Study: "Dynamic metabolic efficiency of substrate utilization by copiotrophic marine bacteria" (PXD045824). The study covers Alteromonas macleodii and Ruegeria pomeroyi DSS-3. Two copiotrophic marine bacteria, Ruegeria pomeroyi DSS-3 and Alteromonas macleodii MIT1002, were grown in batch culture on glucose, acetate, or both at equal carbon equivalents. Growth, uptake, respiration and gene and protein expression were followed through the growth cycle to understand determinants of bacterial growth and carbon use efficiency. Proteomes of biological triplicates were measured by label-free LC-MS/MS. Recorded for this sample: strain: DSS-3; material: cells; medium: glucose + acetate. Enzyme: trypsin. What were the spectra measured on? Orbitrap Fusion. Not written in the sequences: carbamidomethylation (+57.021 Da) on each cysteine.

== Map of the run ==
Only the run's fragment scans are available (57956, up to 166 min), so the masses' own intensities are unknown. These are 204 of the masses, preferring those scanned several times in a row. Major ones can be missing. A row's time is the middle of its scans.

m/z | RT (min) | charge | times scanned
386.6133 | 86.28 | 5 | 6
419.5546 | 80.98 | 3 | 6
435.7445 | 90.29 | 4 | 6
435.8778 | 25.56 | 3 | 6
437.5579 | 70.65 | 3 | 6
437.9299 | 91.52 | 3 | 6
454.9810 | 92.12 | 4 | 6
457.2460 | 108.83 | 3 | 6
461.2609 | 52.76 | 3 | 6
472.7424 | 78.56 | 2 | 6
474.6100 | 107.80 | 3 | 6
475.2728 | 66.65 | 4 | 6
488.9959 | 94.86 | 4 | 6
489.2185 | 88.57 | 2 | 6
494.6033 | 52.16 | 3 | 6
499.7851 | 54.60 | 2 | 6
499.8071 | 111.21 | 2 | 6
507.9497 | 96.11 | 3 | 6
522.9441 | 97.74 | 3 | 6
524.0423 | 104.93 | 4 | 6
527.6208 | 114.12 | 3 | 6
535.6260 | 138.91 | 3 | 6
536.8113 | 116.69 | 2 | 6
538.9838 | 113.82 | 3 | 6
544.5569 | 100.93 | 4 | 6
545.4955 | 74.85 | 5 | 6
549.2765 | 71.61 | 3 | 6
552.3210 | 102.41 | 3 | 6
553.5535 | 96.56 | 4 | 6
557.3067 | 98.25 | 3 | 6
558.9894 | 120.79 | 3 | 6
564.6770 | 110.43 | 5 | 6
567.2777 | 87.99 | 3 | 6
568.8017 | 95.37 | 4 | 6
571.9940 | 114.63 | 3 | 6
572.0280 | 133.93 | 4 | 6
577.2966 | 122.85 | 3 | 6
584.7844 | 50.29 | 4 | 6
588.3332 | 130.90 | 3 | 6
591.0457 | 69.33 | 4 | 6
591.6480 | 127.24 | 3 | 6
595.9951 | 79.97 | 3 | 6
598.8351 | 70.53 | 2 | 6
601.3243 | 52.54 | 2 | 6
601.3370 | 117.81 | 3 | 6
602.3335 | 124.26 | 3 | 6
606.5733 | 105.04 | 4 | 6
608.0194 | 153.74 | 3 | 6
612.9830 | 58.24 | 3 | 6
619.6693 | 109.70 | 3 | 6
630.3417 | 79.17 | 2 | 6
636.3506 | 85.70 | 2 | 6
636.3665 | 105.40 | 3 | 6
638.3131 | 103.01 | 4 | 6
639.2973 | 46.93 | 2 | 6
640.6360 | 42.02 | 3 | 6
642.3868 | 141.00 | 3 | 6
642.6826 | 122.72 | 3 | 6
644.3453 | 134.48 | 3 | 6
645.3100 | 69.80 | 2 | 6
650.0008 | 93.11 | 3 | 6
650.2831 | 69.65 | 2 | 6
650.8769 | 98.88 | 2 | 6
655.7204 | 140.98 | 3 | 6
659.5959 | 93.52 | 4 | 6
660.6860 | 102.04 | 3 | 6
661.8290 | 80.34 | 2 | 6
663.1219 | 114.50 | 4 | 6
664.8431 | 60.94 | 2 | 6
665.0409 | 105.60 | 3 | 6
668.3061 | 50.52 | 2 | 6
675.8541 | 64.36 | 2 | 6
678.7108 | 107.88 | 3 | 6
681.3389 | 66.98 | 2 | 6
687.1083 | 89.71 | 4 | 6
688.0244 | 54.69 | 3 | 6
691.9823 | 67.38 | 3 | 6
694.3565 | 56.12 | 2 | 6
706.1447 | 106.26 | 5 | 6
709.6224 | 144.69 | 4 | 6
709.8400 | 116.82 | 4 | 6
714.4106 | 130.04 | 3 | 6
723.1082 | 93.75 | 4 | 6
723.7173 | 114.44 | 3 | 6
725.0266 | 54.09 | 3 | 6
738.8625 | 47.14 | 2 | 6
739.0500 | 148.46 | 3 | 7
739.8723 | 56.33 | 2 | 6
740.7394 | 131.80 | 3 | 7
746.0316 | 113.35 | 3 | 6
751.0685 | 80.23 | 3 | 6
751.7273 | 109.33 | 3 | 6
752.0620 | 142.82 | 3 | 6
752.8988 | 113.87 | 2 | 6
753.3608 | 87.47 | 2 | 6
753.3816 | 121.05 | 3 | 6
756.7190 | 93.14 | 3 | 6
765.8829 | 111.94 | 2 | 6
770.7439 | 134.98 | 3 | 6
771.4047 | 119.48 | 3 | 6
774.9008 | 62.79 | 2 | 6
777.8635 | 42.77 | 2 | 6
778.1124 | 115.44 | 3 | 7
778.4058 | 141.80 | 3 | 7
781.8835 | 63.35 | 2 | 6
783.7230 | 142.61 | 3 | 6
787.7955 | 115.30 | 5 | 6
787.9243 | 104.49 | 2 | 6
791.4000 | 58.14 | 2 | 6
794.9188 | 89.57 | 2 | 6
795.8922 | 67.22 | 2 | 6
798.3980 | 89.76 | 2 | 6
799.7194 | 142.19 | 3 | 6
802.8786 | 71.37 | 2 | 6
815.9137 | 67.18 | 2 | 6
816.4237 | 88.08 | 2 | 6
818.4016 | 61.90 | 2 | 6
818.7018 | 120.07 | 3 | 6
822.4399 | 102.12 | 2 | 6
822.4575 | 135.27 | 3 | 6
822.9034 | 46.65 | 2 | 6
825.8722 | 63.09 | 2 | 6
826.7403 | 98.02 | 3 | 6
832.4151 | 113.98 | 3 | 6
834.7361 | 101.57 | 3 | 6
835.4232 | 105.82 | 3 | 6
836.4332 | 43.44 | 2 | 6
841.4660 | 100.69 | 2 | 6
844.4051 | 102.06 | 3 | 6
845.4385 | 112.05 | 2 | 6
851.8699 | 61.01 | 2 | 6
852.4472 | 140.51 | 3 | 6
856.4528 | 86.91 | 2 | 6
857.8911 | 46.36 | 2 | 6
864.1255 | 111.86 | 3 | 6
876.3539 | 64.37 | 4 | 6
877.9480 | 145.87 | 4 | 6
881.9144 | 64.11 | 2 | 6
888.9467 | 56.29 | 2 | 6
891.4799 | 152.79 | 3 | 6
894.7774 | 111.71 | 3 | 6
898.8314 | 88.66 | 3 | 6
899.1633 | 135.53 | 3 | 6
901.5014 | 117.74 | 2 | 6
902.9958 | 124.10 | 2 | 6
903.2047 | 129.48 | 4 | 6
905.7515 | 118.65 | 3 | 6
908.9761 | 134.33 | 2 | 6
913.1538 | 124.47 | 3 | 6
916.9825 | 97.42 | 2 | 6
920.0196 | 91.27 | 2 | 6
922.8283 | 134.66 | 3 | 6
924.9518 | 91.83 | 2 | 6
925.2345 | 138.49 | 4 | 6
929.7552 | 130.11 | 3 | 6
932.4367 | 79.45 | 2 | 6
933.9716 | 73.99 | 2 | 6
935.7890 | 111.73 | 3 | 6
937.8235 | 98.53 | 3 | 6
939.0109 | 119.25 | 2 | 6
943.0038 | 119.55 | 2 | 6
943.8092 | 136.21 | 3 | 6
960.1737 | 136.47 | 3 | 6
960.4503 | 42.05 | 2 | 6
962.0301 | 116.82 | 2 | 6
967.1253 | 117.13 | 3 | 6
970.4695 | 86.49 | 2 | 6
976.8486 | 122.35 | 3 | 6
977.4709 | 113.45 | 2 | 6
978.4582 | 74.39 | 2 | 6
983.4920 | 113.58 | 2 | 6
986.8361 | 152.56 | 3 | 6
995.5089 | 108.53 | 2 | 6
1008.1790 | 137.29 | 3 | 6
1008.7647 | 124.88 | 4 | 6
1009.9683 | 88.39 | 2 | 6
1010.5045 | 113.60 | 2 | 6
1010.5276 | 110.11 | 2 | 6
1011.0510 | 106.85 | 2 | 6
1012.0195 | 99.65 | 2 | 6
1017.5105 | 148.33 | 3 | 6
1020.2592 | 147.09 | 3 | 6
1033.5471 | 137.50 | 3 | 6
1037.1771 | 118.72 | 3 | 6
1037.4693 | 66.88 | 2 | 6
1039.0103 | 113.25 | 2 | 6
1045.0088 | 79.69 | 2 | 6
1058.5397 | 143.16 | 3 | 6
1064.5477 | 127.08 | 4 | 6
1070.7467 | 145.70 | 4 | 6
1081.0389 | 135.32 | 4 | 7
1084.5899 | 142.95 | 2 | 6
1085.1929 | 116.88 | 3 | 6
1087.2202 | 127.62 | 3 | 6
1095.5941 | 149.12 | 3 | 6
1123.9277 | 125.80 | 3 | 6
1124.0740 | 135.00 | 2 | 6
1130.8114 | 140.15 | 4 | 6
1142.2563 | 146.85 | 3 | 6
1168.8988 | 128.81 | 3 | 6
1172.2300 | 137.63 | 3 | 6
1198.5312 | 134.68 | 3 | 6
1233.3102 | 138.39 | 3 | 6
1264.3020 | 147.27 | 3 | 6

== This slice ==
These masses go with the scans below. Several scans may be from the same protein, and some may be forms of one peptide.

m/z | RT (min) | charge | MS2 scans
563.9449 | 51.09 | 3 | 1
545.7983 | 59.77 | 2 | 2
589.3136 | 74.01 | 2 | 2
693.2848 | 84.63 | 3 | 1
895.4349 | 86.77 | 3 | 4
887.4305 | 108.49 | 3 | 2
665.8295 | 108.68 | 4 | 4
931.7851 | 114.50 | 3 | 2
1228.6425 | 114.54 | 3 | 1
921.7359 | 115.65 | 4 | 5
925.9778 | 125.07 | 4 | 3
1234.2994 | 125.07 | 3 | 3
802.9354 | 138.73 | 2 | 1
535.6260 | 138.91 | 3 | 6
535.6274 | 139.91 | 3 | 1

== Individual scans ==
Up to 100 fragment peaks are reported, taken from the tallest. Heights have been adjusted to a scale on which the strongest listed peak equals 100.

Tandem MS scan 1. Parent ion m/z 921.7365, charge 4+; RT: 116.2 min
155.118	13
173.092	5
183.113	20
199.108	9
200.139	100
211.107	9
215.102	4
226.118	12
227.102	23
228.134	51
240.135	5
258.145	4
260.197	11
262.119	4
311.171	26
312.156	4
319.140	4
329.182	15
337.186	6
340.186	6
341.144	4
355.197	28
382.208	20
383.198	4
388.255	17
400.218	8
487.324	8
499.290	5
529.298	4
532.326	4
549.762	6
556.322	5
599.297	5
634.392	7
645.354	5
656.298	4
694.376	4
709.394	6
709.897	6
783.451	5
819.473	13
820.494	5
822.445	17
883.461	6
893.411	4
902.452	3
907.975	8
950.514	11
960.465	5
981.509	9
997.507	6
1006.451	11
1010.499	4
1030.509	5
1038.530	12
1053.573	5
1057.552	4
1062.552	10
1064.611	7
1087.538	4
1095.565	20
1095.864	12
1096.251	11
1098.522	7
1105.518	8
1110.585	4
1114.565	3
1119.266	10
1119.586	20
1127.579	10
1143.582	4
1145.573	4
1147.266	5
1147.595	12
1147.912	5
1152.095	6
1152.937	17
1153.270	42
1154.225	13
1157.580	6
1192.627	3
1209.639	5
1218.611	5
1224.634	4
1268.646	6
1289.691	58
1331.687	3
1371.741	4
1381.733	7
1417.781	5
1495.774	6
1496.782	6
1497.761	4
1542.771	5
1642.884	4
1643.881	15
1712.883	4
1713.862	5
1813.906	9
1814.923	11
Assignment: NLTAVGARPLATTDNLNFGNPEKPEIMGQFVGAIK
Certainty: 99%
Close rivals: none in contention
Peak assignments:
y2+ 260.197
y4+ 388.255
y5+ 487.324
y6+ 634.392
y8+ 819.473
y9+ 950.514
y11+ 1192.627
y12+ 1289.691
y12++ 645.354
y13+ 1417.781
y13++ 709.394
y15+ 1643.881
y15++ 822.445
y17++ 907.975
y18++ 981.509
y19++ 1038.530
y21++ 1152.095
y30+++ 1062.552
y31+++ 1095.565
y33+++ 1152.937
b2+ 228.134
b3+ 329.182
b4+ 400.218
b5+ 499.290
b8+ 783.451
b11+ 1064.611
b14+ 1381.733
b15+ 1495.774
b33++ 1712.883
y21-NH3++ 1143.582
b2-NH3+ 211.107
b3-H2O+ 311.171
b3-NH3+ 312.156
b4-H2O+ 382.208
a2+ 200.139
int(TA) 173.092
int(PE-CO) 199.108
int(PE) 227.102
int(EK-H2O) 240.135
int(EK) 258.145
int(NF) 262.119
int(NFG) 319.140
int(PEK-H2O) 337.186
int(PEI) 340.186
int(NPE) 341.144
int(PEK) 355.197
int(PEKPEI) 694.376
y13++ iso1 709.897
y33+++ iso1 1153.270
b15+ iso1 1496.782
Probable co-eluting peptide: VDAPQPDIGPDKSLLLVDDDEPFLR, charge 3, m/z 922.14; its peaks: b2+ 215.102, y4+ 532.326, y8+ 1006.451, b11+ 1105.518, y11+ 1331.687

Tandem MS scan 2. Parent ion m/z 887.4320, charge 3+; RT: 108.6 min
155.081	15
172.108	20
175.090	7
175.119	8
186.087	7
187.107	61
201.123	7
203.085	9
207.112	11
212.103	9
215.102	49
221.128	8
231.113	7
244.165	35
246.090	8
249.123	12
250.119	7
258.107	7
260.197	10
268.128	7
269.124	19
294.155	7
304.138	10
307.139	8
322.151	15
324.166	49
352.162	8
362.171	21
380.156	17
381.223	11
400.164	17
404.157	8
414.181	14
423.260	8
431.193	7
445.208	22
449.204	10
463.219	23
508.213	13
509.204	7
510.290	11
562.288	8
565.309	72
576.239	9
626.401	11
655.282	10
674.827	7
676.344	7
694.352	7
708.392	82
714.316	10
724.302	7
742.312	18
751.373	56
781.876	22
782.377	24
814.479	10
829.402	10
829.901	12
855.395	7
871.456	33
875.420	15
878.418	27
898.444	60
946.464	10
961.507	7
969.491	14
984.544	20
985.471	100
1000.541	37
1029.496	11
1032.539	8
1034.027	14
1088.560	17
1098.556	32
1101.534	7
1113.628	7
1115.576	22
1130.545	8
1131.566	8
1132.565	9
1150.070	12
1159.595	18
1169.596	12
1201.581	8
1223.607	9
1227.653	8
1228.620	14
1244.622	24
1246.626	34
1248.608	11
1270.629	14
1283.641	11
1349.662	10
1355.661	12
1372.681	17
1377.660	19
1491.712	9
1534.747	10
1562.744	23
Assignment: DVFTMGARPIASMNALSFGEPSHPK
Certainty: 90%
Close rivals: none in contention
Peak assignments:
y2+ 244.165
y3+ 381.223
y5+ 565.309
y6+ 694.352
y7+ 751.373
y8+ 898.444
y9+ 985.471
y10+ 1098.556
y11+ 1169.596
y12+ 1283.641
y20++ 1034.027
y22++ 1150.070
y23++ 1223.607
b2+ 215.102
b3+ 362.171
b4+ 463.219
b8+ 878.418
b10+ 1088.560
b11+ 1159.595
b12+ 1246.626
b13+ 1377.660
b14+ 1491.712
b15+ 1562.744
b15++ 781.876
y6-H2O+ 676.344
b4-H2O+ 445.208
b12-H2O+ 1228.620
b16-NH3++ 829.901
b18-H2O++ 946.464
a2+ 187.107
a13+ 1349.662
a15+ 1534.747
int(NA) 186.087
int(LS) 201.123
int(FT-CO) 221.128
int(FT-H2O) 231.113
int(MN) 246.090
int(FT) 249.123
int(PSH-H2O) 304.138
int(PSH) 322.151
int(ASMN) 404.157
int(FGEP) 431.193
b15++ iso1 782.377
Probable co-eluting peptide: GGPGMQEMLYPTSYLK, charge 2, m/z 886.42; its peaks: b3+ 212.103, y2+ 260.197, b4+ 269.124, b5+ 400.164, y3+ 423.260, y4+ 510.290, y6+ 708.392, y7+ 871.456, y8+ 984.544, y9+ 1115.576, y10+ 1244.622, y11+ 1372.681

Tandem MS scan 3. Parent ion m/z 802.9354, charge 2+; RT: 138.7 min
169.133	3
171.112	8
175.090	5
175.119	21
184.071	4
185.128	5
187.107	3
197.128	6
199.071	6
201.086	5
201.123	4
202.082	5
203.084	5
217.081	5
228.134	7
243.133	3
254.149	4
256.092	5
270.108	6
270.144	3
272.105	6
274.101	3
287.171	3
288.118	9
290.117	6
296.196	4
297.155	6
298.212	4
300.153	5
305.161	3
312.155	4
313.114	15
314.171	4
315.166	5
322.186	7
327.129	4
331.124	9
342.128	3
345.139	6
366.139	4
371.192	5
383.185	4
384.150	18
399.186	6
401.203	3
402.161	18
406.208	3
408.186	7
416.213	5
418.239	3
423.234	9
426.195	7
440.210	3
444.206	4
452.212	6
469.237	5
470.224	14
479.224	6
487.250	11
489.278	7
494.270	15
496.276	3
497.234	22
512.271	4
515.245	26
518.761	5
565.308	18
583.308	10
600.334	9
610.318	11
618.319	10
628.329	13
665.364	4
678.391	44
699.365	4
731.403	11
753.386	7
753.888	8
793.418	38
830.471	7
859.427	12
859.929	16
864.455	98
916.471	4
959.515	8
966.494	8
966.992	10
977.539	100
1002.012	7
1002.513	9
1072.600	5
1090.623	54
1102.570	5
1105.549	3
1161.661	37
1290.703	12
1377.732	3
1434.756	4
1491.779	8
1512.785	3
Assignment: IGGSEALLADLAATFR
Certainty: 99%
Close rivals: none in contention
Peak assignments:
y1+ 175.119
y2+ 322.186
y3+ 423.234
y4+ 494.270
y5+ 565.308
y6+ 678.391
y7+ 793.418
y8+ 864.455
y9+ 977.539
y9++ 489.278
y10+ 1090.623
y11+ 1161.661
y12+ 1290.703
y13+ 1377.732
y14+ 1434.756
y15+ 1491.779
b2+ 171.112
b3+ 228.134
b4+ 315.166
b5+ 444.206
b6+ 515.245
b7+ 628.329
y2-NH3+ 305.161
y3-NH3+ 406.208
b4-H2O+ 297.155
b5-H2O+ 426.195
b6-H2O+ 497.234
b7-H2O+ 610.318
a4+ 287.171
a5+ 416.213
a6+ 487.250
a7+ 600.334
int(GGS-H2O) 184.071
int(AL) 185.128
int(SE-H2O) 199.071
int(EA) 201.086
int(GGS) 202.082
int(SE) 217.081
int(GSE-H2O) 256.092
int(SEA-H2O) 270.108
int(GSE) 274.101
int(SEA) 288.118
int(ALL) 298.212
int(LAD) 300.153
int(EAL) 314.171
int(GGSE) 331.124
int(GSEA) 345.139
int(ADLA) 371.192
int(SEAL) 401.203

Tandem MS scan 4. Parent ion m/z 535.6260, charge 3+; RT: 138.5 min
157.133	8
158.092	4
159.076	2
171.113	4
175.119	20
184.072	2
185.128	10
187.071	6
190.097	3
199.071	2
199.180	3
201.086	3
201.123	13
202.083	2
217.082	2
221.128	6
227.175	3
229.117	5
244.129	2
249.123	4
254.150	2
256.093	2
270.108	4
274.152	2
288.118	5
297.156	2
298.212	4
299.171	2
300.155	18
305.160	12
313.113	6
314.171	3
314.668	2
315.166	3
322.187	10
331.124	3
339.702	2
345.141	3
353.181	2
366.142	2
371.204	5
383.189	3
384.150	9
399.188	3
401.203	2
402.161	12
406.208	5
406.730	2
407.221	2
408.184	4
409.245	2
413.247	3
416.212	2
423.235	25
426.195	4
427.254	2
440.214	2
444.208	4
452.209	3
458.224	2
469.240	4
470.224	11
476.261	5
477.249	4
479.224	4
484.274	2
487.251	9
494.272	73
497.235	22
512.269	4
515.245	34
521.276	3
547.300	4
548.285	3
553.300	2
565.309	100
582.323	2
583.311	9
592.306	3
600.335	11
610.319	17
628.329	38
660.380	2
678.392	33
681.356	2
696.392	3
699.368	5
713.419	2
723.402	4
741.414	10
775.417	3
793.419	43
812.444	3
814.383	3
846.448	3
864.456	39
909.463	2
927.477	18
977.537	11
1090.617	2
Same neutral mass as scan 3, in a different charge state and at about the same time. Shared peaks include scan 3's y3+, y4+, y5+, y6+, y7+, y8+, y9+ and y10+.
Assignment: IGGSEALLADLAATFR
Certainty: 99%
Close rivals: none in contention
Peak assignments:
y1+ 175.119
y2+ 322.187
y3+ 423.235
y4+ 494.272
y5+ 565.309
y6+ 678.392
y6++ 339.702
y7+ 793.419
y8+ 864.456
y9+ 977.537
y10+ 1090.617
b2+ 171.113
b4+ 315.166
b5+ 444.208
b6+ 515.245
b7+ 628.329
b8+ 741.414
b9+ 812.444
b10+ 927.477
y1-NH3+ 158.092
y2-NH3+ 305.160
y3-NH3+ 406.208
y4-H2O+ 476.261
y4-NH3+ 477.249
y5-H2O+ 547.300
y5-NH3+ 548.285
y5-H2O++ 274.152
y6-H2O+ 660.380
y8-H2O+ 846.448
b4-H2O+ 297.156
b5-H2O+ 426.195
b6-H2O+ 497.235
b7-H2O+ 610.319
b8-H2O+ 723.402
b10-H2O+ 909.463
a5+ 416.212
a6+ 487.251
a7+ 600.335
a8+ 713.419
int(AL-CO) 157.133
int(AD-CO) 159.076
int(GGS-H2O) 184.072
int(AL) 185.128
int(AD) 187.071
int(SE-H2O) 199.071
int(LL-CO) 199.180
int(EA) 201.086
int(DL-CO) 201.123
int(GGS) 202.083
int(SE) 217.082
int(TF-CO) 221.128
int(LL) 227.175
int(DL) 229.117
int(AAT) 244.129
int(TF) 249.123
int(SEA-H2O) 270.108
int(SEA) 288.118
int(ALL) 298.212
int(LAD) 300.155
int(EAL) 314.171
int(GGSE) 331.124
int(GSEA) 345.141
int(SEAL) 401.203
int(EALL) 427.254

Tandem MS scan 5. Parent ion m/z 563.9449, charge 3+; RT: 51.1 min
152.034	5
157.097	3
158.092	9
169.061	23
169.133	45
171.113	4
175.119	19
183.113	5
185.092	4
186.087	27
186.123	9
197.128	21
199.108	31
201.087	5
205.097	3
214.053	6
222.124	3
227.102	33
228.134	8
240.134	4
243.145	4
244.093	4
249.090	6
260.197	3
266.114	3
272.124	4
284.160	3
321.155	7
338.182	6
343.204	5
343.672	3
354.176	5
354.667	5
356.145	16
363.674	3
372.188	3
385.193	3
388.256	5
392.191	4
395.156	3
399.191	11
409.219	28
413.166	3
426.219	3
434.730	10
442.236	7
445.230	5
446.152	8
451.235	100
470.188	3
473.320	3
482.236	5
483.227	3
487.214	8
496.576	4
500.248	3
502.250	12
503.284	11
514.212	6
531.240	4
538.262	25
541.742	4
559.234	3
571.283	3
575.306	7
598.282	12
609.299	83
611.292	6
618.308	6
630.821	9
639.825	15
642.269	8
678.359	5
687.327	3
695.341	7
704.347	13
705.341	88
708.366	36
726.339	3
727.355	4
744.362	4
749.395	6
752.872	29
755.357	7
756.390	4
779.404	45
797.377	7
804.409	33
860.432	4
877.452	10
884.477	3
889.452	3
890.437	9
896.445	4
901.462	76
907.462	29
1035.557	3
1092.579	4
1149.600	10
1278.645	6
Assignment: ANPEEGGKQAVAEAYR
Certainty: 99%
Close rivals: none in contention
Peak assignments:
y1+ 175.119
y2+ 338.182
y3+ 409.219
y4+ 538.262
y5+ 609.299
y6+ 708.366
y7+ 779.404
y8+ 907.462
y9+ 1035.557
y10+ 1092.579
y11+ 1149.600
y11++ 575.306
y12+ 1278.645
y12++ 639.825
y13++ 704.347
y14++ 752.872
y14+++ 502.250
b2+ 186.087
y2-NH3+ 321.155
y8-H2O+ 889.452
y8-NH3+ 890.437
y8-H2O++ 445.230
y12-H2O++ 630.821
y13-H2O++ 695.341
y14-NH3++ 744.362
b2-NH3+ 169.061
b3-NH3+ 266.114
b4-NH3+ 395.156
a2+ 158.092
int(GGK) 243.145
int(EGG) 244.093
int(AEA) 272.124
int(PEE) 356.145
int(EGGK) 372.188
int(PEEG) 413.166
int(NPEE) 470.188
int(PEEGGK) 598.282
Probable co-eluting peptide: AGVPVSDDQIK, charge 2, m/z 564.80; its peaks: b3+ 228.134, y2+ 260.197, y3+ 388.256, y4+ 503.284, y5+ 618.308, y6+ 705.341, y7+ 804.409, y8+ 901.462

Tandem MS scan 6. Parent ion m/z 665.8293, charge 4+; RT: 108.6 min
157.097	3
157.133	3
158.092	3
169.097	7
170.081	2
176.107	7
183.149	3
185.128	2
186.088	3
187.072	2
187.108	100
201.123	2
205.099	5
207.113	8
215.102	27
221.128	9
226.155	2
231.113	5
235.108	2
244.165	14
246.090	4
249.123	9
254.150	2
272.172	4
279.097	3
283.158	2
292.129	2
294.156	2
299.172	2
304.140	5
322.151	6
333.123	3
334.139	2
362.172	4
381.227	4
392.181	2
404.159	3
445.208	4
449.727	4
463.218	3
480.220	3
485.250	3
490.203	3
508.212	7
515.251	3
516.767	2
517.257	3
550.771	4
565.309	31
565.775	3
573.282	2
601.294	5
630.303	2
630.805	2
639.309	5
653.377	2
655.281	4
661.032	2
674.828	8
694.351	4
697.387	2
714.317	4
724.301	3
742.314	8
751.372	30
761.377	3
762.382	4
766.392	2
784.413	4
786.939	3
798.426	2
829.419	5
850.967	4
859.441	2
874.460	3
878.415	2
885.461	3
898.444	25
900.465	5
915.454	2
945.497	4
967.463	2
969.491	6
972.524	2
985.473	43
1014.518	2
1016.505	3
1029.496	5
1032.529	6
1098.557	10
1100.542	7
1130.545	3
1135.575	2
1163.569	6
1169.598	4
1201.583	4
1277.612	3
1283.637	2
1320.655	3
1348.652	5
Same neutral mass as scan 2, in a different charge state and at about the same time. Recurring here: that scan's y5+, y6+, y7+, y8+, y9+, y10+, y11+ and y12+.
Assignment: DVFTMGARPIASMNALSFGEPSHPK
Certainty: 99%
Close rivals: none in contention
Peak assignments:
y2+ 244.165
y3+ 381.227
y5+ 565.309
y5++ 283.158
y6+ 694.351
y7+ 751.372
y8+ 898.444
y8++ 449.727
y9+ 985.473
y10+ 1098.557
y11+ 1169.598
y12+ 1283.637
b2+ 215.102
b3+ 362.172
b4+ 463.218
b8+ 878.415
y2-H2O+ 226.155
y9-H2O+ 967.463
b4-H2O+ 445.208
b16-H2O++ 829.419
a2+ 187.108
int(IA-CO) 157.133
int(NA-CO) 158.092
int(IA) 185.128
int(NA) 186.088
int(GE) 187.072
int(LS) 201.123
int(FG) 205.099
int(SF-CO) 207.113
int(FT-CO) 221.128
int(FT-H2O) 231.113
int(SF) 235.108
int(MN) 246.090
int(FT) 249.123
int(SFG) 292.129
int(NAL) 299.172
int(PSH-H2O) 304.140
int(PSH) 322.151
int(SMN) 333.123
int(FGE) 334.139
int(ASMN) 404.159

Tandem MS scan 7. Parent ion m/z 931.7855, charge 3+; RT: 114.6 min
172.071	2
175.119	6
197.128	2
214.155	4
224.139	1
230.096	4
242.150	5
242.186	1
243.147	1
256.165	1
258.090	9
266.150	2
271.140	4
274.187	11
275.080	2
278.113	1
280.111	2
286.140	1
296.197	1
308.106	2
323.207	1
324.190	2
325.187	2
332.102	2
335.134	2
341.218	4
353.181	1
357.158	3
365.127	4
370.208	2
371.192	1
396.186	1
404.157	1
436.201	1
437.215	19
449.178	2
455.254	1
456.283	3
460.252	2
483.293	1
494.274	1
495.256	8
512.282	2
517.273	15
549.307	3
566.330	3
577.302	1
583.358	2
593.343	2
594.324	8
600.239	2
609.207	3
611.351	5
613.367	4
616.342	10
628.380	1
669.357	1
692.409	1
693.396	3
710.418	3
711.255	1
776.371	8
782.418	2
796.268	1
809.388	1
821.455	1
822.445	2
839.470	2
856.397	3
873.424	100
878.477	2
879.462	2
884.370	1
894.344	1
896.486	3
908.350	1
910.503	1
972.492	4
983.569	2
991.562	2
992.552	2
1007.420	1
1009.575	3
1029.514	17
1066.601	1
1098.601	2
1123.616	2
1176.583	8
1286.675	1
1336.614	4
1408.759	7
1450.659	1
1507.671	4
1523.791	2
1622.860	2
Assignment: QLVNGVVEGIGGYGNCFGVPCVGGEVR
Certainty: 99%
Close rivals: none in contention
Peak assignments:
y1+ 175.119
y2+ 274.187
y4+ 460.252
y5+ 517.273
y6+ 616.342
y7+ 776.371
y8+ 873.424
y8++ 437.215
y9+ 972.492
y10+ 1029.514
y11+ 1176.583
y12+ 1336.614
y13+ 1450.659
y14+ 1507.671
b2+ 242.150
b3+ 341.218
b5+ 512.282
b6+ 611.351
b7+ 710.418
b9+ 896.486
b10+ 1009.575
b12+ 1123.616
b13+ 1286.675
y8-NH3+ 856.397
b2-H2O+ 224.139
b3-H2O+ 323.207
b3-NH3+ 324.190
b5-H2O+ 494.274
b5-NH3+ 495.256
b6-H2O+ 593.343
b6-NH3+ 594.324
b7-H2O+ 692.409
b7-NH3+ 693.396
b8-H2O+ 821.455
b9-H2O+ 878.477
b9-NH3+ 879.462
b10-H2O+ 991.562
a2+ 214.155
a6+ 583.358
int(NG) 172.071
int(VP) 197.128
int(PC-CO) 230.096
int(GVV) 256.165
int(PC) 258.090
int(VNG) 271.140
int(NC) 275.080
int(GGY) 278.113
int(CF-CO) 280.111
int(VEG) 286.140
int(CF) 308.106
int(GNC) 332.102
int(YGN) 335.134
int(VPC) 357.158
int(CFG) 365.127
int(VNGV) 370.208
Probable co-eluting peptide: IKVDPNVDWAIPELVR, charge 2, m/z 932.52; its peaks: b2+ 242.186, b4+ 456.283, y5+ 613.367, y8+ 983.569, y9+ 1098.601, y12+ 1408.759, y13+ 1523.791, y14+ 1622.860

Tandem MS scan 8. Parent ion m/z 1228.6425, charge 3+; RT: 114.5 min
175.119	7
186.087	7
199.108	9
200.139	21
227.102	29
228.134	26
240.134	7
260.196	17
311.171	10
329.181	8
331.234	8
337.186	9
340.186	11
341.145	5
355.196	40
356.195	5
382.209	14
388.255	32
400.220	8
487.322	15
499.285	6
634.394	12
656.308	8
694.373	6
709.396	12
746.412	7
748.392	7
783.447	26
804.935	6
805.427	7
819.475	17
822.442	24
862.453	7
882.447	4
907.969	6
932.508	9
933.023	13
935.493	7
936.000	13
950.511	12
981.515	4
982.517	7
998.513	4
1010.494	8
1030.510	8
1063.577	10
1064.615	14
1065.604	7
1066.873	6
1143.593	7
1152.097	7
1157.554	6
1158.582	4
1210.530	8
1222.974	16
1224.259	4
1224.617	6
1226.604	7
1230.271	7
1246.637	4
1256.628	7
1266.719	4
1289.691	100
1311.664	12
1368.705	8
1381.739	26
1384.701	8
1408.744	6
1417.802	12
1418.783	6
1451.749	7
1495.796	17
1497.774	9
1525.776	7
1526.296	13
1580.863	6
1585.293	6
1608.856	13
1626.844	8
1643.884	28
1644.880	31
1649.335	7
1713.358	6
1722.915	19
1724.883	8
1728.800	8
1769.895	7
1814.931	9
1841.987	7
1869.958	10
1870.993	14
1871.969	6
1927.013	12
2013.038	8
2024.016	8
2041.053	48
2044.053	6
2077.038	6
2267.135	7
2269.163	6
Same neutral mass as scan 1, at another charge, but 2 min earlier. Shared peaks include scan 1's y12+, y13+, y13++, y15+, y15++, y17++, y18++ and y21++.
Assignment: NLTAVGARPLATTDNLNFGNPEKPEIMGQFVGAIK
Certainty: 99%
Close rivals: none in contention
Peak assignments:
y2+ 260.196
y3+ 331.234
y4+ 388.255
y5+ 487.322
y6+ 634.394
y8+ 819.475
y9+ 950.511
y10+ 1063.577
y12+ 1289.691
y13+ 1417.802
y13++ 709.396
y15+ 1643.884
y15++ 822.442
y17+ 1814.931
y17++ 907.969
y18++ 981.515
y21++ 1152.097
b2+ 228.134
b3+ 329.181
b4+ 400.220
b5+ 499.285
b8+ 783.447
b11+ 1064.615
b13+ 1266.719
b14+ 1381.739
b15+ 1495.796
b15++ 748.392
b16+ 1608.856
b16++ 804.935
b17+ 1722.915
b18+ 1869.958
b18++ 935.493
b19+ 1927.013
b20+ 2041.053
b22+ 2267.135
b24++ 1246.637
b29++ 1525.776
y15-NH3+ 1626.844
y21-NH3++ 1143.593
b3-H2O+ 311.171
b4-H2O+ 382.209
b20-NH3+ 2024.016
a2+ 200.139
a16+ 1580.863
a18+ 1841.987
a20+ 2013.038
p-NH3+++ 1222.974
int(GQ) 186.087
int(PE-CO) 199.108
int(PE) 227.102
int(PEK-H2O) 337.186
int(PEI) 340.186
int(NPE) 341.145
int(PEK) 355.196
int(PEIMGQ) 656.308
int(PEKPEI) 694.373
b18++ iso1 936.000
y15+ iso1 1644.880

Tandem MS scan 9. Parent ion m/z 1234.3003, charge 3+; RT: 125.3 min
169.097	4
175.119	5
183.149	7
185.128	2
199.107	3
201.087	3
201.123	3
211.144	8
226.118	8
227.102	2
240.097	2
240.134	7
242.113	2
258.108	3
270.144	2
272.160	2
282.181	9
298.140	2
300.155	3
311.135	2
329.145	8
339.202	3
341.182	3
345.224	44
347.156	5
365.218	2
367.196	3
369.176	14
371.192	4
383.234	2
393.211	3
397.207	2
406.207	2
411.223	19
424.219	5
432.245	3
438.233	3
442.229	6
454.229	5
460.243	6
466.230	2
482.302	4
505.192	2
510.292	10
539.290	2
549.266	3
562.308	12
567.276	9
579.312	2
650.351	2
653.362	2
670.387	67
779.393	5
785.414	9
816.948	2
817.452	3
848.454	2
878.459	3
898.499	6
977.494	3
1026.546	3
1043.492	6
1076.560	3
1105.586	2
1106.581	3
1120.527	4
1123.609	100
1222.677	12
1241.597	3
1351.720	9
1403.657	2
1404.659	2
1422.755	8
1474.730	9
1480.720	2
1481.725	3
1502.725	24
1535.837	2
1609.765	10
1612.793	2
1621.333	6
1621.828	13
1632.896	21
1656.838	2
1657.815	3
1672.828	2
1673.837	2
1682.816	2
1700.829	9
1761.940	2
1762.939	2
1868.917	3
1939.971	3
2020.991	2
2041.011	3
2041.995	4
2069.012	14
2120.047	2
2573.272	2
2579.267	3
Assignment: LSSTAPEYDRPWVPTPAAEPLAEVPQIDPIDGLR
Certainty: 99%
Close rivals: none in contention
Peak assignments:
y1+ 175.119
y3+ 345.224
y6+ 670.387
y7+ 785.414
y7++ 393.211
y8+ 898.499
y10+ 1123.609
y10++ 562.308
y11+ 1222.677
y12+ 1351.720
y13+ 1422.755
y14+ 1535.837
y15+ 1632.896
y15++ 816.948
y16+ 1761.940
y30++ 1656.838
b2+ 201.123
b5+ 460.243
b10+ 1120.527
b12+ 1403.657
b13+ 1502.725
b15+ 1700.829
b17+ 1868.917
b19+ 2069.012
b30++ 1621.333
y6-NH3+ 653.362
y10-NH3+ 1106.581
b3-H2O+ 270.144
b4-H2O+ 371.192
b5-H2O+ 442.229
b15-H2O+ 1682.816
a5+ 432.245
a13+ 1474.730
a15+ 1672.828
a19+ 2041.011
int(AP) 169.097
int(PL-CO) 183.149
int(LA) 185.128
int(PT) 199.107
int(AE) 201.087
int(PL) 211.144
int(PQ) 226.118
int(PE) 227.102
int(PAA) 240.134
int(PLA) 282.181
int(APE) 298.140
int(AEV) 300.155
int(PQI) 339.202
int(TPAA) 341.182
int(SSTA) 347.156
int(PTPA) 367.196
int(PAAE) 369.176
int(AEVP) 397.207
int(AEPL) 411.223
int(PTPAA) 438.233
int(EVPQ) 454.229
int(PAAEP) 466.230
int(PEYD) 505.192
int(PLAEV) 510.292
int(PTPAAE) 567.276
int(PAAEPL) 579.312
y15++ iso1 817.452
b12+ iso1 1404.659
b30++ iso1 1621.828
a15+ iso1 1673.837
y16+ iso1 1762.939

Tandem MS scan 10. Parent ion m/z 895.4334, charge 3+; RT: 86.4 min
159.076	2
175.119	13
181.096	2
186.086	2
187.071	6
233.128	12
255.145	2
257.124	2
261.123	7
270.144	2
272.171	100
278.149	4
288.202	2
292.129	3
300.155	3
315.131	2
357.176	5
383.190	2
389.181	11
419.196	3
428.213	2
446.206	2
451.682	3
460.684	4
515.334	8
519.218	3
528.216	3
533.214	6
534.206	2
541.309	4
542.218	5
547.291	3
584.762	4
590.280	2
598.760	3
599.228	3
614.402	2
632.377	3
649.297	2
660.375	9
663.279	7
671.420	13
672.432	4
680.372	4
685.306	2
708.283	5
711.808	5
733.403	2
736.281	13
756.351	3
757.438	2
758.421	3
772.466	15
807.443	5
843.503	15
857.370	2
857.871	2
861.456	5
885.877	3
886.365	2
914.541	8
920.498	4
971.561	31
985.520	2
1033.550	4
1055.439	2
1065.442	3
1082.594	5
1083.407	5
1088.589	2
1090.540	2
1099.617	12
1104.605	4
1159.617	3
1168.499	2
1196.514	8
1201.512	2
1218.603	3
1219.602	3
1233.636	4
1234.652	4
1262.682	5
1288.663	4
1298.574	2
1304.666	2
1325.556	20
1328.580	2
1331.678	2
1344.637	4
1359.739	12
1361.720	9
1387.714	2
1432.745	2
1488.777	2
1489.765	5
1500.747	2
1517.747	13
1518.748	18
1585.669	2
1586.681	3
Assignment: MESHNHPSYIEPYQGAATGVGGILR
Certainty: 99%
Close rivals: none in contention
Peak assignments:
y1+ 175.119
y2+ 288.202
y5+ 515.334
y6+ 614.402
y7+ 671.420
y8+ 772.466
y9+ 843.503
y10+ 914.541
y11+ 971.561
y12+ 1099.617
y13+ 1262.682
y14+ 1359.739
y14++ 680.372
y15+ 1488.777
b5+ 599.228
b6+ 736.281
b8++ 460.684
b9++ 542.218
b10+ 1196.514
b10++ 598.760
b11+ 1325.556
b11++ 663.279
b12++ 711.808
b13+ 1585.669
b14++ 857.370
b15++ 885.877
y12-NH3+ 1082.594
y12-H2O++ 541.309
b8-H2O++ 451.682
b9-H2O++ 533.214
a6+ 708.283
int(QGA) 257.124
int(PYQ) 389.181
int(PYQG) 446.206
int(PSYIE) 590.280
b14++ iso1 857.871
b13+ iso1 1586.681

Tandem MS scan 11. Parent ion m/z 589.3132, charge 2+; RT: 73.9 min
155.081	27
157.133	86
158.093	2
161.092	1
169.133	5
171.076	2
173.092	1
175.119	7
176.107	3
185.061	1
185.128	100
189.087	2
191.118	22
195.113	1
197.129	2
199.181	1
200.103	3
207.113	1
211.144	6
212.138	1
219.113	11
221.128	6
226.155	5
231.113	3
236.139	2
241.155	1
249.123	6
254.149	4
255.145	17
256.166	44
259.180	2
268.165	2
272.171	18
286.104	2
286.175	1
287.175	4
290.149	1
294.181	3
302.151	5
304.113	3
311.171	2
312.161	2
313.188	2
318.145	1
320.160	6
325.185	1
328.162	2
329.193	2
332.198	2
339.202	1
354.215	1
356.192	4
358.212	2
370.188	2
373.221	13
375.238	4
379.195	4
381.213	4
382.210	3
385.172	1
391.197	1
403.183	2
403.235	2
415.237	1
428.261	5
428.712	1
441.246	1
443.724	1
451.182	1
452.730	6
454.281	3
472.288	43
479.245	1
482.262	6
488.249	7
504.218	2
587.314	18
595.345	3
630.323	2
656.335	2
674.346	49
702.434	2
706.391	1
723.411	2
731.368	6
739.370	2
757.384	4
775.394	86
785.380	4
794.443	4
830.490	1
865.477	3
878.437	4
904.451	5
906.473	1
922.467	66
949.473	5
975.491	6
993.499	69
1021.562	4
Assignment: ALAFTSDVTPR
Certainty: 99%
Close rivals: none in contention
Peak assignments:
y1+ 175.119
y2+ 272.171
y3+ 373.221
y4+ 472.288
y5+ 587.314
y6+ 674.346
y7+ 775.394
y8+ 922.467
y9+ 993.499
b2+ 185.128
b3+ 256.166
b4+ 403.235
y1-NH3+ 158.093
y2-NH3+ 255.145
y3-NH3+ 356.192
y4-H2O+ 454.281
y6-H2O+ 656.335
y7-H2O+ 757.384
y7-H2O++ 379.195
y8-H2O+ 904.451
y8-H2O++ 452.730
y9-H2O+ 975.491
y9-H2O++ 488.249
a2+ 157.133
a4+ 375.238
int(TS-CO) 161.092
int(TS-H2O) 171.076
int(TS) 189.087
int(AF-CO) 191.118
int(AF) 219.113
int(FT-CO) 221.128
int(FT-H2O) 231.113
int(FT) 249.123
int(TSD-H2O) 286.104
int(AFT-H2O) 302.151
int(TSD) 304.113
int(AFT) 320.160
int(LAF) 332.198
int(TSDV) 403.183
int(FTSD) 451.182

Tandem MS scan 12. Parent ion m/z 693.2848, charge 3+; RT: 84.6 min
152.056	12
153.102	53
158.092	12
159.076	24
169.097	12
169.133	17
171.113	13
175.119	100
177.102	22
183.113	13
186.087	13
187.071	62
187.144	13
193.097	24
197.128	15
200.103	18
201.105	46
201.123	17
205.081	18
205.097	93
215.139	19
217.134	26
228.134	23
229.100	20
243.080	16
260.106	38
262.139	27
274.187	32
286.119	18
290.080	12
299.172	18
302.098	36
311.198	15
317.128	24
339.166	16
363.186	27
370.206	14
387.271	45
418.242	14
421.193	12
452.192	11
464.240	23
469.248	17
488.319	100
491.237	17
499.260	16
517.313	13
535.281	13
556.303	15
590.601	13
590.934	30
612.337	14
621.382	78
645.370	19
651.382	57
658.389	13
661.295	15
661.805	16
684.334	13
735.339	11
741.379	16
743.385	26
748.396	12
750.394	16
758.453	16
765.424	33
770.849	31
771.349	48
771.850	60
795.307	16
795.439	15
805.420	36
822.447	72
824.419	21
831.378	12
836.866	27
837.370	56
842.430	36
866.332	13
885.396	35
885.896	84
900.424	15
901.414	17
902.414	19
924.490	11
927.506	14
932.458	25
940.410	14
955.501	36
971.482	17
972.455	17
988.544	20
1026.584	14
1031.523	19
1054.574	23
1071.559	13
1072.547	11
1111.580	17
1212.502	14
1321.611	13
Assignment: EENMTAYEMMLSESQER
Certainty: 60%
Close rivals: none in contention
Peak assignments:
y1+ 175.119
y6+ 735.339
y1-NH3+ 158.092
y7-NH3+ 831.378

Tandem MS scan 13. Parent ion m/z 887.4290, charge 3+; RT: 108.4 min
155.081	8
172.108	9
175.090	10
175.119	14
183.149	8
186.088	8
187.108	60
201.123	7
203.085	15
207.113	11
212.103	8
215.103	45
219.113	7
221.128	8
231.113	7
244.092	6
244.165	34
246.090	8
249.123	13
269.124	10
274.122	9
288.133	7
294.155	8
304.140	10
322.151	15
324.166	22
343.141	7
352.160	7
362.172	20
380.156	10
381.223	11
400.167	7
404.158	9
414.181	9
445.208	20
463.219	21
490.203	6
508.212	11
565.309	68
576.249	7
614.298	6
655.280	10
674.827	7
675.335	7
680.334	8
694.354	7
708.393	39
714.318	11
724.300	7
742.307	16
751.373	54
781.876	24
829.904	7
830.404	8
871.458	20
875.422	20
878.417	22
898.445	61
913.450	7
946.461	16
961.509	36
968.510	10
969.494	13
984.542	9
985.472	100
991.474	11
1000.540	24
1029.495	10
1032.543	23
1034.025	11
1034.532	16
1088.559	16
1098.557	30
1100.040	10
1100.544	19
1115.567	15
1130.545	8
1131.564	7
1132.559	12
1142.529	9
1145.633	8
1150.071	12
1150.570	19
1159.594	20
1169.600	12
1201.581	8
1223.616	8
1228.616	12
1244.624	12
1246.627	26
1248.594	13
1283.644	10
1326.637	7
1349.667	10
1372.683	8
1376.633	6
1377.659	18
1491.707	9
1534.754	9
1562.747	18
The same precursor as scan 2 and at about the same time. Shared peaks include that scan's y8+, y9+, y10+, y11+, y12+, y20++, y22++ and y23++.
Assignment: DVFTMGARPIASMNALSFGEPSHPK
Certainty: 90%
Close rivals: none in contention
Peak assignments:
y2+ 244.165
y3+ 381.223
y5+ 565.309
y6+ 694.354
y7+ 751.373
y8+ 898.445
y9+ 985.472
y10+ 1098.557
y11+ 1169.600
y12+ 1283.644
y20++ 1034.025
y22++ 1150.071
y23++ 1223.616
b2+ 215.103
b3+ 362.172
b4+ 463.219
b8+ 878.417
b10+ 1088.559
b11+ 1159.594
b12+ 1246.627
b13+ 1377.659
b14+ 1491.707
b15+ 1562.747
b15++ 781.876
b4-H2O+ 445.208
b5-H2O+ 576.249
b12-H2O+ 1228.616
b13-H2O++ 680.334
b16-NH3++ 829.904
b18-H2O++ 946.461
b24-H2O++ 1248.594
a2+ 187.108
a13+ 1349.667
a15+ 1534.754
int(NA) 186.088
int(LS) 201.123
int(FT-CO) 221.128
int(FT-H2O) 231.113
int(MN) 246.090
int(FT) 249.123
int(PSH-H2O) 304.140
int(PSH) 322.151
int(ASMN) 404.158
int(PIASMN) 614.298
b16-NH3++ iso1 830.404
y20++ iso1 1034.532
y22++ iso1 1150.570

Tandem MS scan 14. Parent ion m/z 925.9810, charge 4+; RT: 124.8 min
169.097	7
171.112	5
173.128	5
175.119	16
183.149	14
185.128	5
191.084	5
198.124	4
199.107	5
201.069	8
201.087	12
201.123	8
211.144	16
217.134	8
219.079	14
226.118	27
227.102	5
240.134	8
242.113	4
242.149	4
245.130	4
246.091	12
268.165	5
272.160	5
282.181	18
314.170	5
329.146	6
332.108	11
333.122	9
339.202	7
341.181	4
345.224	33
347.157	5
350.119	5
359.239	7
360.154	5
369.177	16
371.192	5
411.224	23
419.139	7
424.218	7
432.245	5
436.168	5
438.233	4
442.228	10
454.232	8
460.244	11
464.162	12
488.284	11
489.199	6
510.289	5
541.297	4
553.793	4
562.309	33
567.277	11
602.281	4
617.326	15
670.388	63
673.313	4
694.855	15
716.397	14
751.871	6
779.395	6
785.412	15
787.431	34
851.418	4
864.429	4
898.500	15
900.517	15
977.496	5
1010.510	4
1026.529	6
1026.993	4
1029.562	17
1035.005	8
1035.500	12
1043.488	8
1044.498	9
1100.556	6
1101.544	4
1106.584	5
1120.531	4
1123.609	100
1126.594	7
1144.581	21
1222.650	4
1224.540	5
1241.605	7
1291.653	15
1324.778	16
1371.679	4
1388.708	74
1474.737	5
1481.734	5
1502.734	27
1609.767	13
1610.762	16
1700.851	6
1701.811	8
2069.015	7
The same neutral mass as scan 9, in a different charge state. Recurring here: scan 9's b19+, y1+, y3+, y6+, y7+, y8+, y10+ and y10++.
Assignment: LSSTAPEYDRPWVPTPAAEPLAEVPQIDPIDGLR
Certainty: 90%
Close rivals: none in contention
Peak assignments:
y1+ 175.119
y3+ 345.224
y6+ 670.388
y7+ 785.412
y8+ 898.500
y10+ 1123.609
y10++ 562.309
b2+ 201.123
b5+ 460.244
b10+ 1120.531
b13+ 1502.734
b13++ 751.871
b15+ 1700.851
b19+ 2069.015
b19++ 1035.005
y10-NH3+ 1106.584
y10-NH3++ 553.793
b4-H2O+ 371.192
b5-H2O+ 442.228
a2+ 173.128
a5+ 432.245
a13+ 1474.737
int(PAA) 240.134
int(PLA) 282.181
int(LAE) 314.170
int(PQI) 339.202
int(TPAA) 341.181
int(SSTA) 347.157
int(PAAE) 369.177
int(AEPL) 411.224
int(PTPAA) 438.233
int(EVPQ) 454.232
int(PLAEV) 510.289
int(PTPAAE) 567.277
b19++ iso1 1035.500
Probable co-eluting peptide: MSMNPFDEIAVEEAIR, charge 2, m/z 926.43; its peaks: b2+ 219.079, b3+ 350.119, y3+ 359.239, b4+ 464.162, y4+ 488.284, y5+ 617.326, y6+ 716.397, y7+ 787.431, y8+ 900.517, y9+ 1029.562, y10+ 1144.581, y11+ 1291.653, y12+ 1388.708

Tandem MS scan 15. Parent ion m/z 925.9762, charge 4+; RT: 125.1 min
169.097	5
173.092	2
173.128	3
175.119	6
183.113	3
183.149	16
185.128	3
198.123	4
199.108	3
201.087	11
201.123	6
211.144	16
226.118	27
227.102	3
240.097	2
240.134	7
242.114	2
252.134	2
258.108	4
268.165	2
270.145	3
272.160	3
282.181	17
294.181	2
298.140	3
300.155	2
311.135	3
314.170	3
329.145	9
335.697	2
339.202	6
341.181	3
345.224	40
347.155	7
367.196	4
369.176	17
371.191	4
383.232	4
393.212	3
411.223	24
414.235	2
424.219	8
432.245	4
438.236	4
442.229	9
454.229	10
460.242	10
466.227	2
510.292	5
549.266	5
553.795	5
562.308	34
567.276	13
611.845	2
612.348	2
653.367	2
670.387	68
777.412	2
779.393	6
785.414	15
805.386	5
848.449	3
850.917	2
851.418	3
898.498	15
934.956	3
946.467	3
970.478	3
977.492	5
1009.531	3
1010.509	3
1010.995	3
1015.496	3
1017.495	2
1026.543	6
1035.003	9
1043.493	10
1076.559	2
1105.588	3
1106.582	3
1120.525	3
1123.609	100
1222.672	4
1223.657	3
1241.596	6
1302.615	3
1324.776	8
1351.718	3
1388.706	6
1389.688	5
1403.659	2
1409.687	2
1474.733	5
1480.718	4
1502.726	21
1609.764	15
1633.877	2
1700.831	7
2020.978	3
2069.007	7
Same neutral mass as scan 9, at another charge and at about the same time. Recurring here: scan 9's y6+, y7+, y7++, y8+, y10+, y10++, y11+ and y12+.
Assignment: LSSTAPEYDRPWVPTPAAEPLAEVPQIDPIDGLR
Certainty: 99%
Close rivals: none in contention
Peak assignments:
y1+ 175.119
y3+ 345.224
y6+ 670.387
y6++ 335.697
y7+ 785.414
y7++ 393.212
y8+ 898.498
y10+ 1123.609
y10++ 562.308
y11+ 1222.672
y11++ 611.845
y12+ 1351.718
b2+ 201.123
b5+ 460.242
b10+ 1120.525
b12+ 1403.659
b13+ 1502.726
b15+ 1700.831
b15++ 850.917
b17++ 934.956
b18++ 970.478
b19+ 2069.007
b19++ 1035.003
y9-NH3+ 1009.531
y10-NH3+ 1106.582
y10-NH3++ 553.795
b2-H2O+ 183.113
b3-H2O+ 270.145
b4-H2O+ 371.191
b5-H2O+ 442.229
a2+ 173.128
a5+ 432.245
a13+ 1474.733
int(AP) 169.097
int(TA) 173.092
int(PL-CO) 183.149
int(LA) 185.128
int(PQ-CO) 198.123
int(PT) 199.108
int(AE) 201.087
int(PL) 211.144
int(PQ) 226.118
int(PE) 227.102
int(PAA) 240.134
int(PLA) 282.181
int(APE) 298.140
int(AEV) 300.155
int(LAE) 314.170
int(PQI) 339.202
int(TPAA) 341.181
int(SSTA) 347.155
int(PTPA) 367.196
int(PAAE) 369.176
int(AEPL) 411.223
int(PTPAA) 438.236
int(EVPQ) 454.229
int(PAAEP) 466.227
int(PLAEV) 510.292
int(PTPAAE) 567.276
y11++ iso1 612.348
b15++ iso1 851.418

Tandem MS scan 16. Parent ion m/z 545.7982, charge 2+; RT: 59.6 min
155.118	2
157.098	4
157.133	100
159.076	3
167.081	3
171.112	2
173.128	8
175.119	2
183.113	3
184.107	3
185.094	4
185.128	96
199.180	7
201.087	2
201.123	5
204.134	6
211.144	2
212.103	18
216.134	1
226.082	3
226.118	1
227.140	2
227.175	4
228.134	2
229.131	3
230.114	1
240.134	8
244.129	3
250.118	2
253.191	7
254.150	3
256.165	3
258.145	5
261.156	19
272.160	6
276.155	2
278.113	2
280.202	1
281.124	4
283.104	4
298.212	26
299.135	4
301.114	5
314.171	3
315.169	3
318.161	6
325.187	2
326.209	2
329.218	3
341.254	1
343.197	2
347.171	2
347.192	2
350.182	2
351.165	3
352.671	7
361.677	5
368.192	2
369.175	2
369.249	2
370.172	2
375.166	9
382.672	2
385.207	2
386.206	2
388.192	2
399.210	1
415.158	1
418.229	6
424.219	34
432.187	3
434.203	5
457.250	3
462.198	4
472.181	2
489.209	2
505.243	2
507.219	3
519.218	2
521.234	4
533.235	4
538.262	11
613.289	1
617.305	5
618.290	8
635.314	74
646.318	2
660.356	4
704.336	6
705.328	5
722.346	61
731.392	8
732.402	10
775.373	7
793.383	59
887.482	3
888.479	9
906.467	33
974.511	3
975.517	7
Assignment: ALLASPNYGGK
Certainty: 99%
Close rivals: none in contention
Peak assignments:
y2+ 204.134
y3+ 261.156
y4+ 424.219
y5+ 538.262
y6+ 635.314
y6++ 318.161
y7+ 722.346
y7++ 361.677
y8+ 793.383
y9+ 906.467
b2+ 185.128
b3+ 298.212
b4+ 369.249
y3-NH3+ 244.129
y5-NH3+ 521.234
y6-NH3+ 618.290
y7-H2O+ 704.336
y7-H2O++ 352.671
y8-H2O+ 775.373
y8-H2O++ 388.192
b3-H2O+ 280.202
a2+ 157.133
a4+ 341.254
int(AS) 159.076
int(PN-CO) 184.107
int(LL-CO) 199.180
int(PN) 212.103
int(LL) 227.175
int(NY-CO) 250.118
int(LAS-H2O) 254.150
int(LAS) 272.160
int(NY) 278.113
int(SPN-H2O) 281.124
int(SPN) 299.135
int(ASPN) 370.172
int(PNY) 375.166
int(PNYG) 432.187
int(SPNY) 462.198
int(PNYGG) 489.209
Probable co-eluting peptide: LSGVALEAAEK, charge 2, m/z 544.30; its peaks: b2+ 201.123, b3+ 258.145, y2+ 276.155, y3+ 347.192, y4+ 418.229, y6+ 660.356, y7+ 731.392, y9+ 887.482, y10+ 974.511

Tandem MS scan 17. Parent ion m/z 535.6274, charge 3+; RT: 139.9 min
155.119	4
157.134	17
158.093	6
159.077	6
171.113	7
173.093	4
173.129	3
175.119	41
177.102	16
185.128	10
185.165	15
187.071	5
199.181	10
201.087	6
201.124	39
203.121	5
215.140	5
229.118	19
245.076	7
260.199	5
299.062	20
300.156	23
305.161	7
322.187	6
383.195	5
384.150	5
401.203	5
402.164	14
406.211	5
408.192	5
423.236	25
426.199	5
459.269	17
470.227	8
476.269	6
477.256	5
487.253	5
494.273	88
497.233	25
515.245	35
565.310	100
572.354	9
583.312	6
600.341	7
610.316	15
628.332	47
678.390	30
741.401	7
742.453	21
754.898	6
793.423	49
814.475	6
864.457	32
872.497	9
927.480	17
The same neutral mass as scan 3, at another charge. Recurring here: that scan's y1+, y2+, y3+, y4+, y5+, y6+, y7+ and y8+.
Assignment: IGGSEALLADLAATFR
Certainty: 99%
Close rivals: none in contention
Peak assignments:
y1+ 175.119
y2+ 322.187
y3+ 423.236
y4+ 494.273
y5+ 565.310
y6+ 678.390
y7+ 793.423
y8+ 864.457
b2+ 171.113
b6+ 515.245
b7+ 628.332
b10+ 927.480
y1-NH3+ 158.093
y2-NH3+ 305.161
y3-NH3+ 406.211
b5-H2O+ 426.199
b6-H2O+ 497.233
b7-H2O+ 610.316
a6+ 487.253
int(AL-CO) 157.134
int(AD-CO) 159.077
int(AT) 173.093
int(AL) 185.128
int(AD) 187.071
int(EA) 201.087
int(DL-CO) 201.124
int(DL) 229.118
int(LAD) 300.156
int(SEAL) 401.203

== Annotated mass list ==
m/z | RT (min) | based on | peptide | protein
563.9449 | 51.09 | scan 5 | ANPEEGGKQAVAEAYR | purL
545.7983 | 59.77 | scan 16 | ALLASPNYGGK | purL
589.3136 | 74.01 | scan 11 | ALAFTSDVTPR | purL
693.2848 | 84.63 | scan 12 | EENMTAYEMMLSESQER (uncertain) | purL, if the peptide is right
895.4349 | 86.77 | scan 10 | MESHNHPSYIEPYQGAATGVGGILR | purL
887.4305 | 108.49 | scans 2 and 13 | DVFTMGARPIASMNALSFGEPSHPK | purL
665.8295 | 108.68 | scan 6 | DVFTMGARPIASMNALSFGEPSHPK | purL
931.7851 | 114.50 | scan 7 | QLVNGVVEGIGGYGNCFGVPCVGGEVR | purL
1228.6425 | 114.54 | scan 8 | NLTAVGARPLATTDNLNFGNPEKPEIMGQFVGAIK | purL
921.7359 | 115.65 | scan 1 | NLTAVGARPLATTDNLNFGNPEKPEIMGQFVGAIK | purL
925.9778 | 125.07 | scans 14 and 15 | LSSTAPEYDRPWVPTPAAEPLAEVPQIDPIDGLR | purL
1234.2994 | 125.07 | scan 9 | LSSTAPEYDRPWVPTPAAEPLAEVPQIDPIDGLR | purL
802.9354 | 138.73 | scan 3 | IGGSEALLADLAATFR | purL
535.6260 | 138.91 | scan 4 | IGGSEALLADLAATFR | purL
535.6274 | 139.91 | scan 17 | IGGSEALLADLAATFR | purL

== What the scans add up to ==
- Scans 1, 2, 3, 4, 5, 6, 7, 8, 9, 10, 11, 13, 14, 15, 16 and 17: 9 peptides of Phosphoribosylformylglycinamidine synthase subunit PurL (purL, Q5LS98). These scans cover residues 90-139, 142-168, 367-411, 445-455, 459-509 and 696-711 of its 719 residues. Scan 12 may belong here too.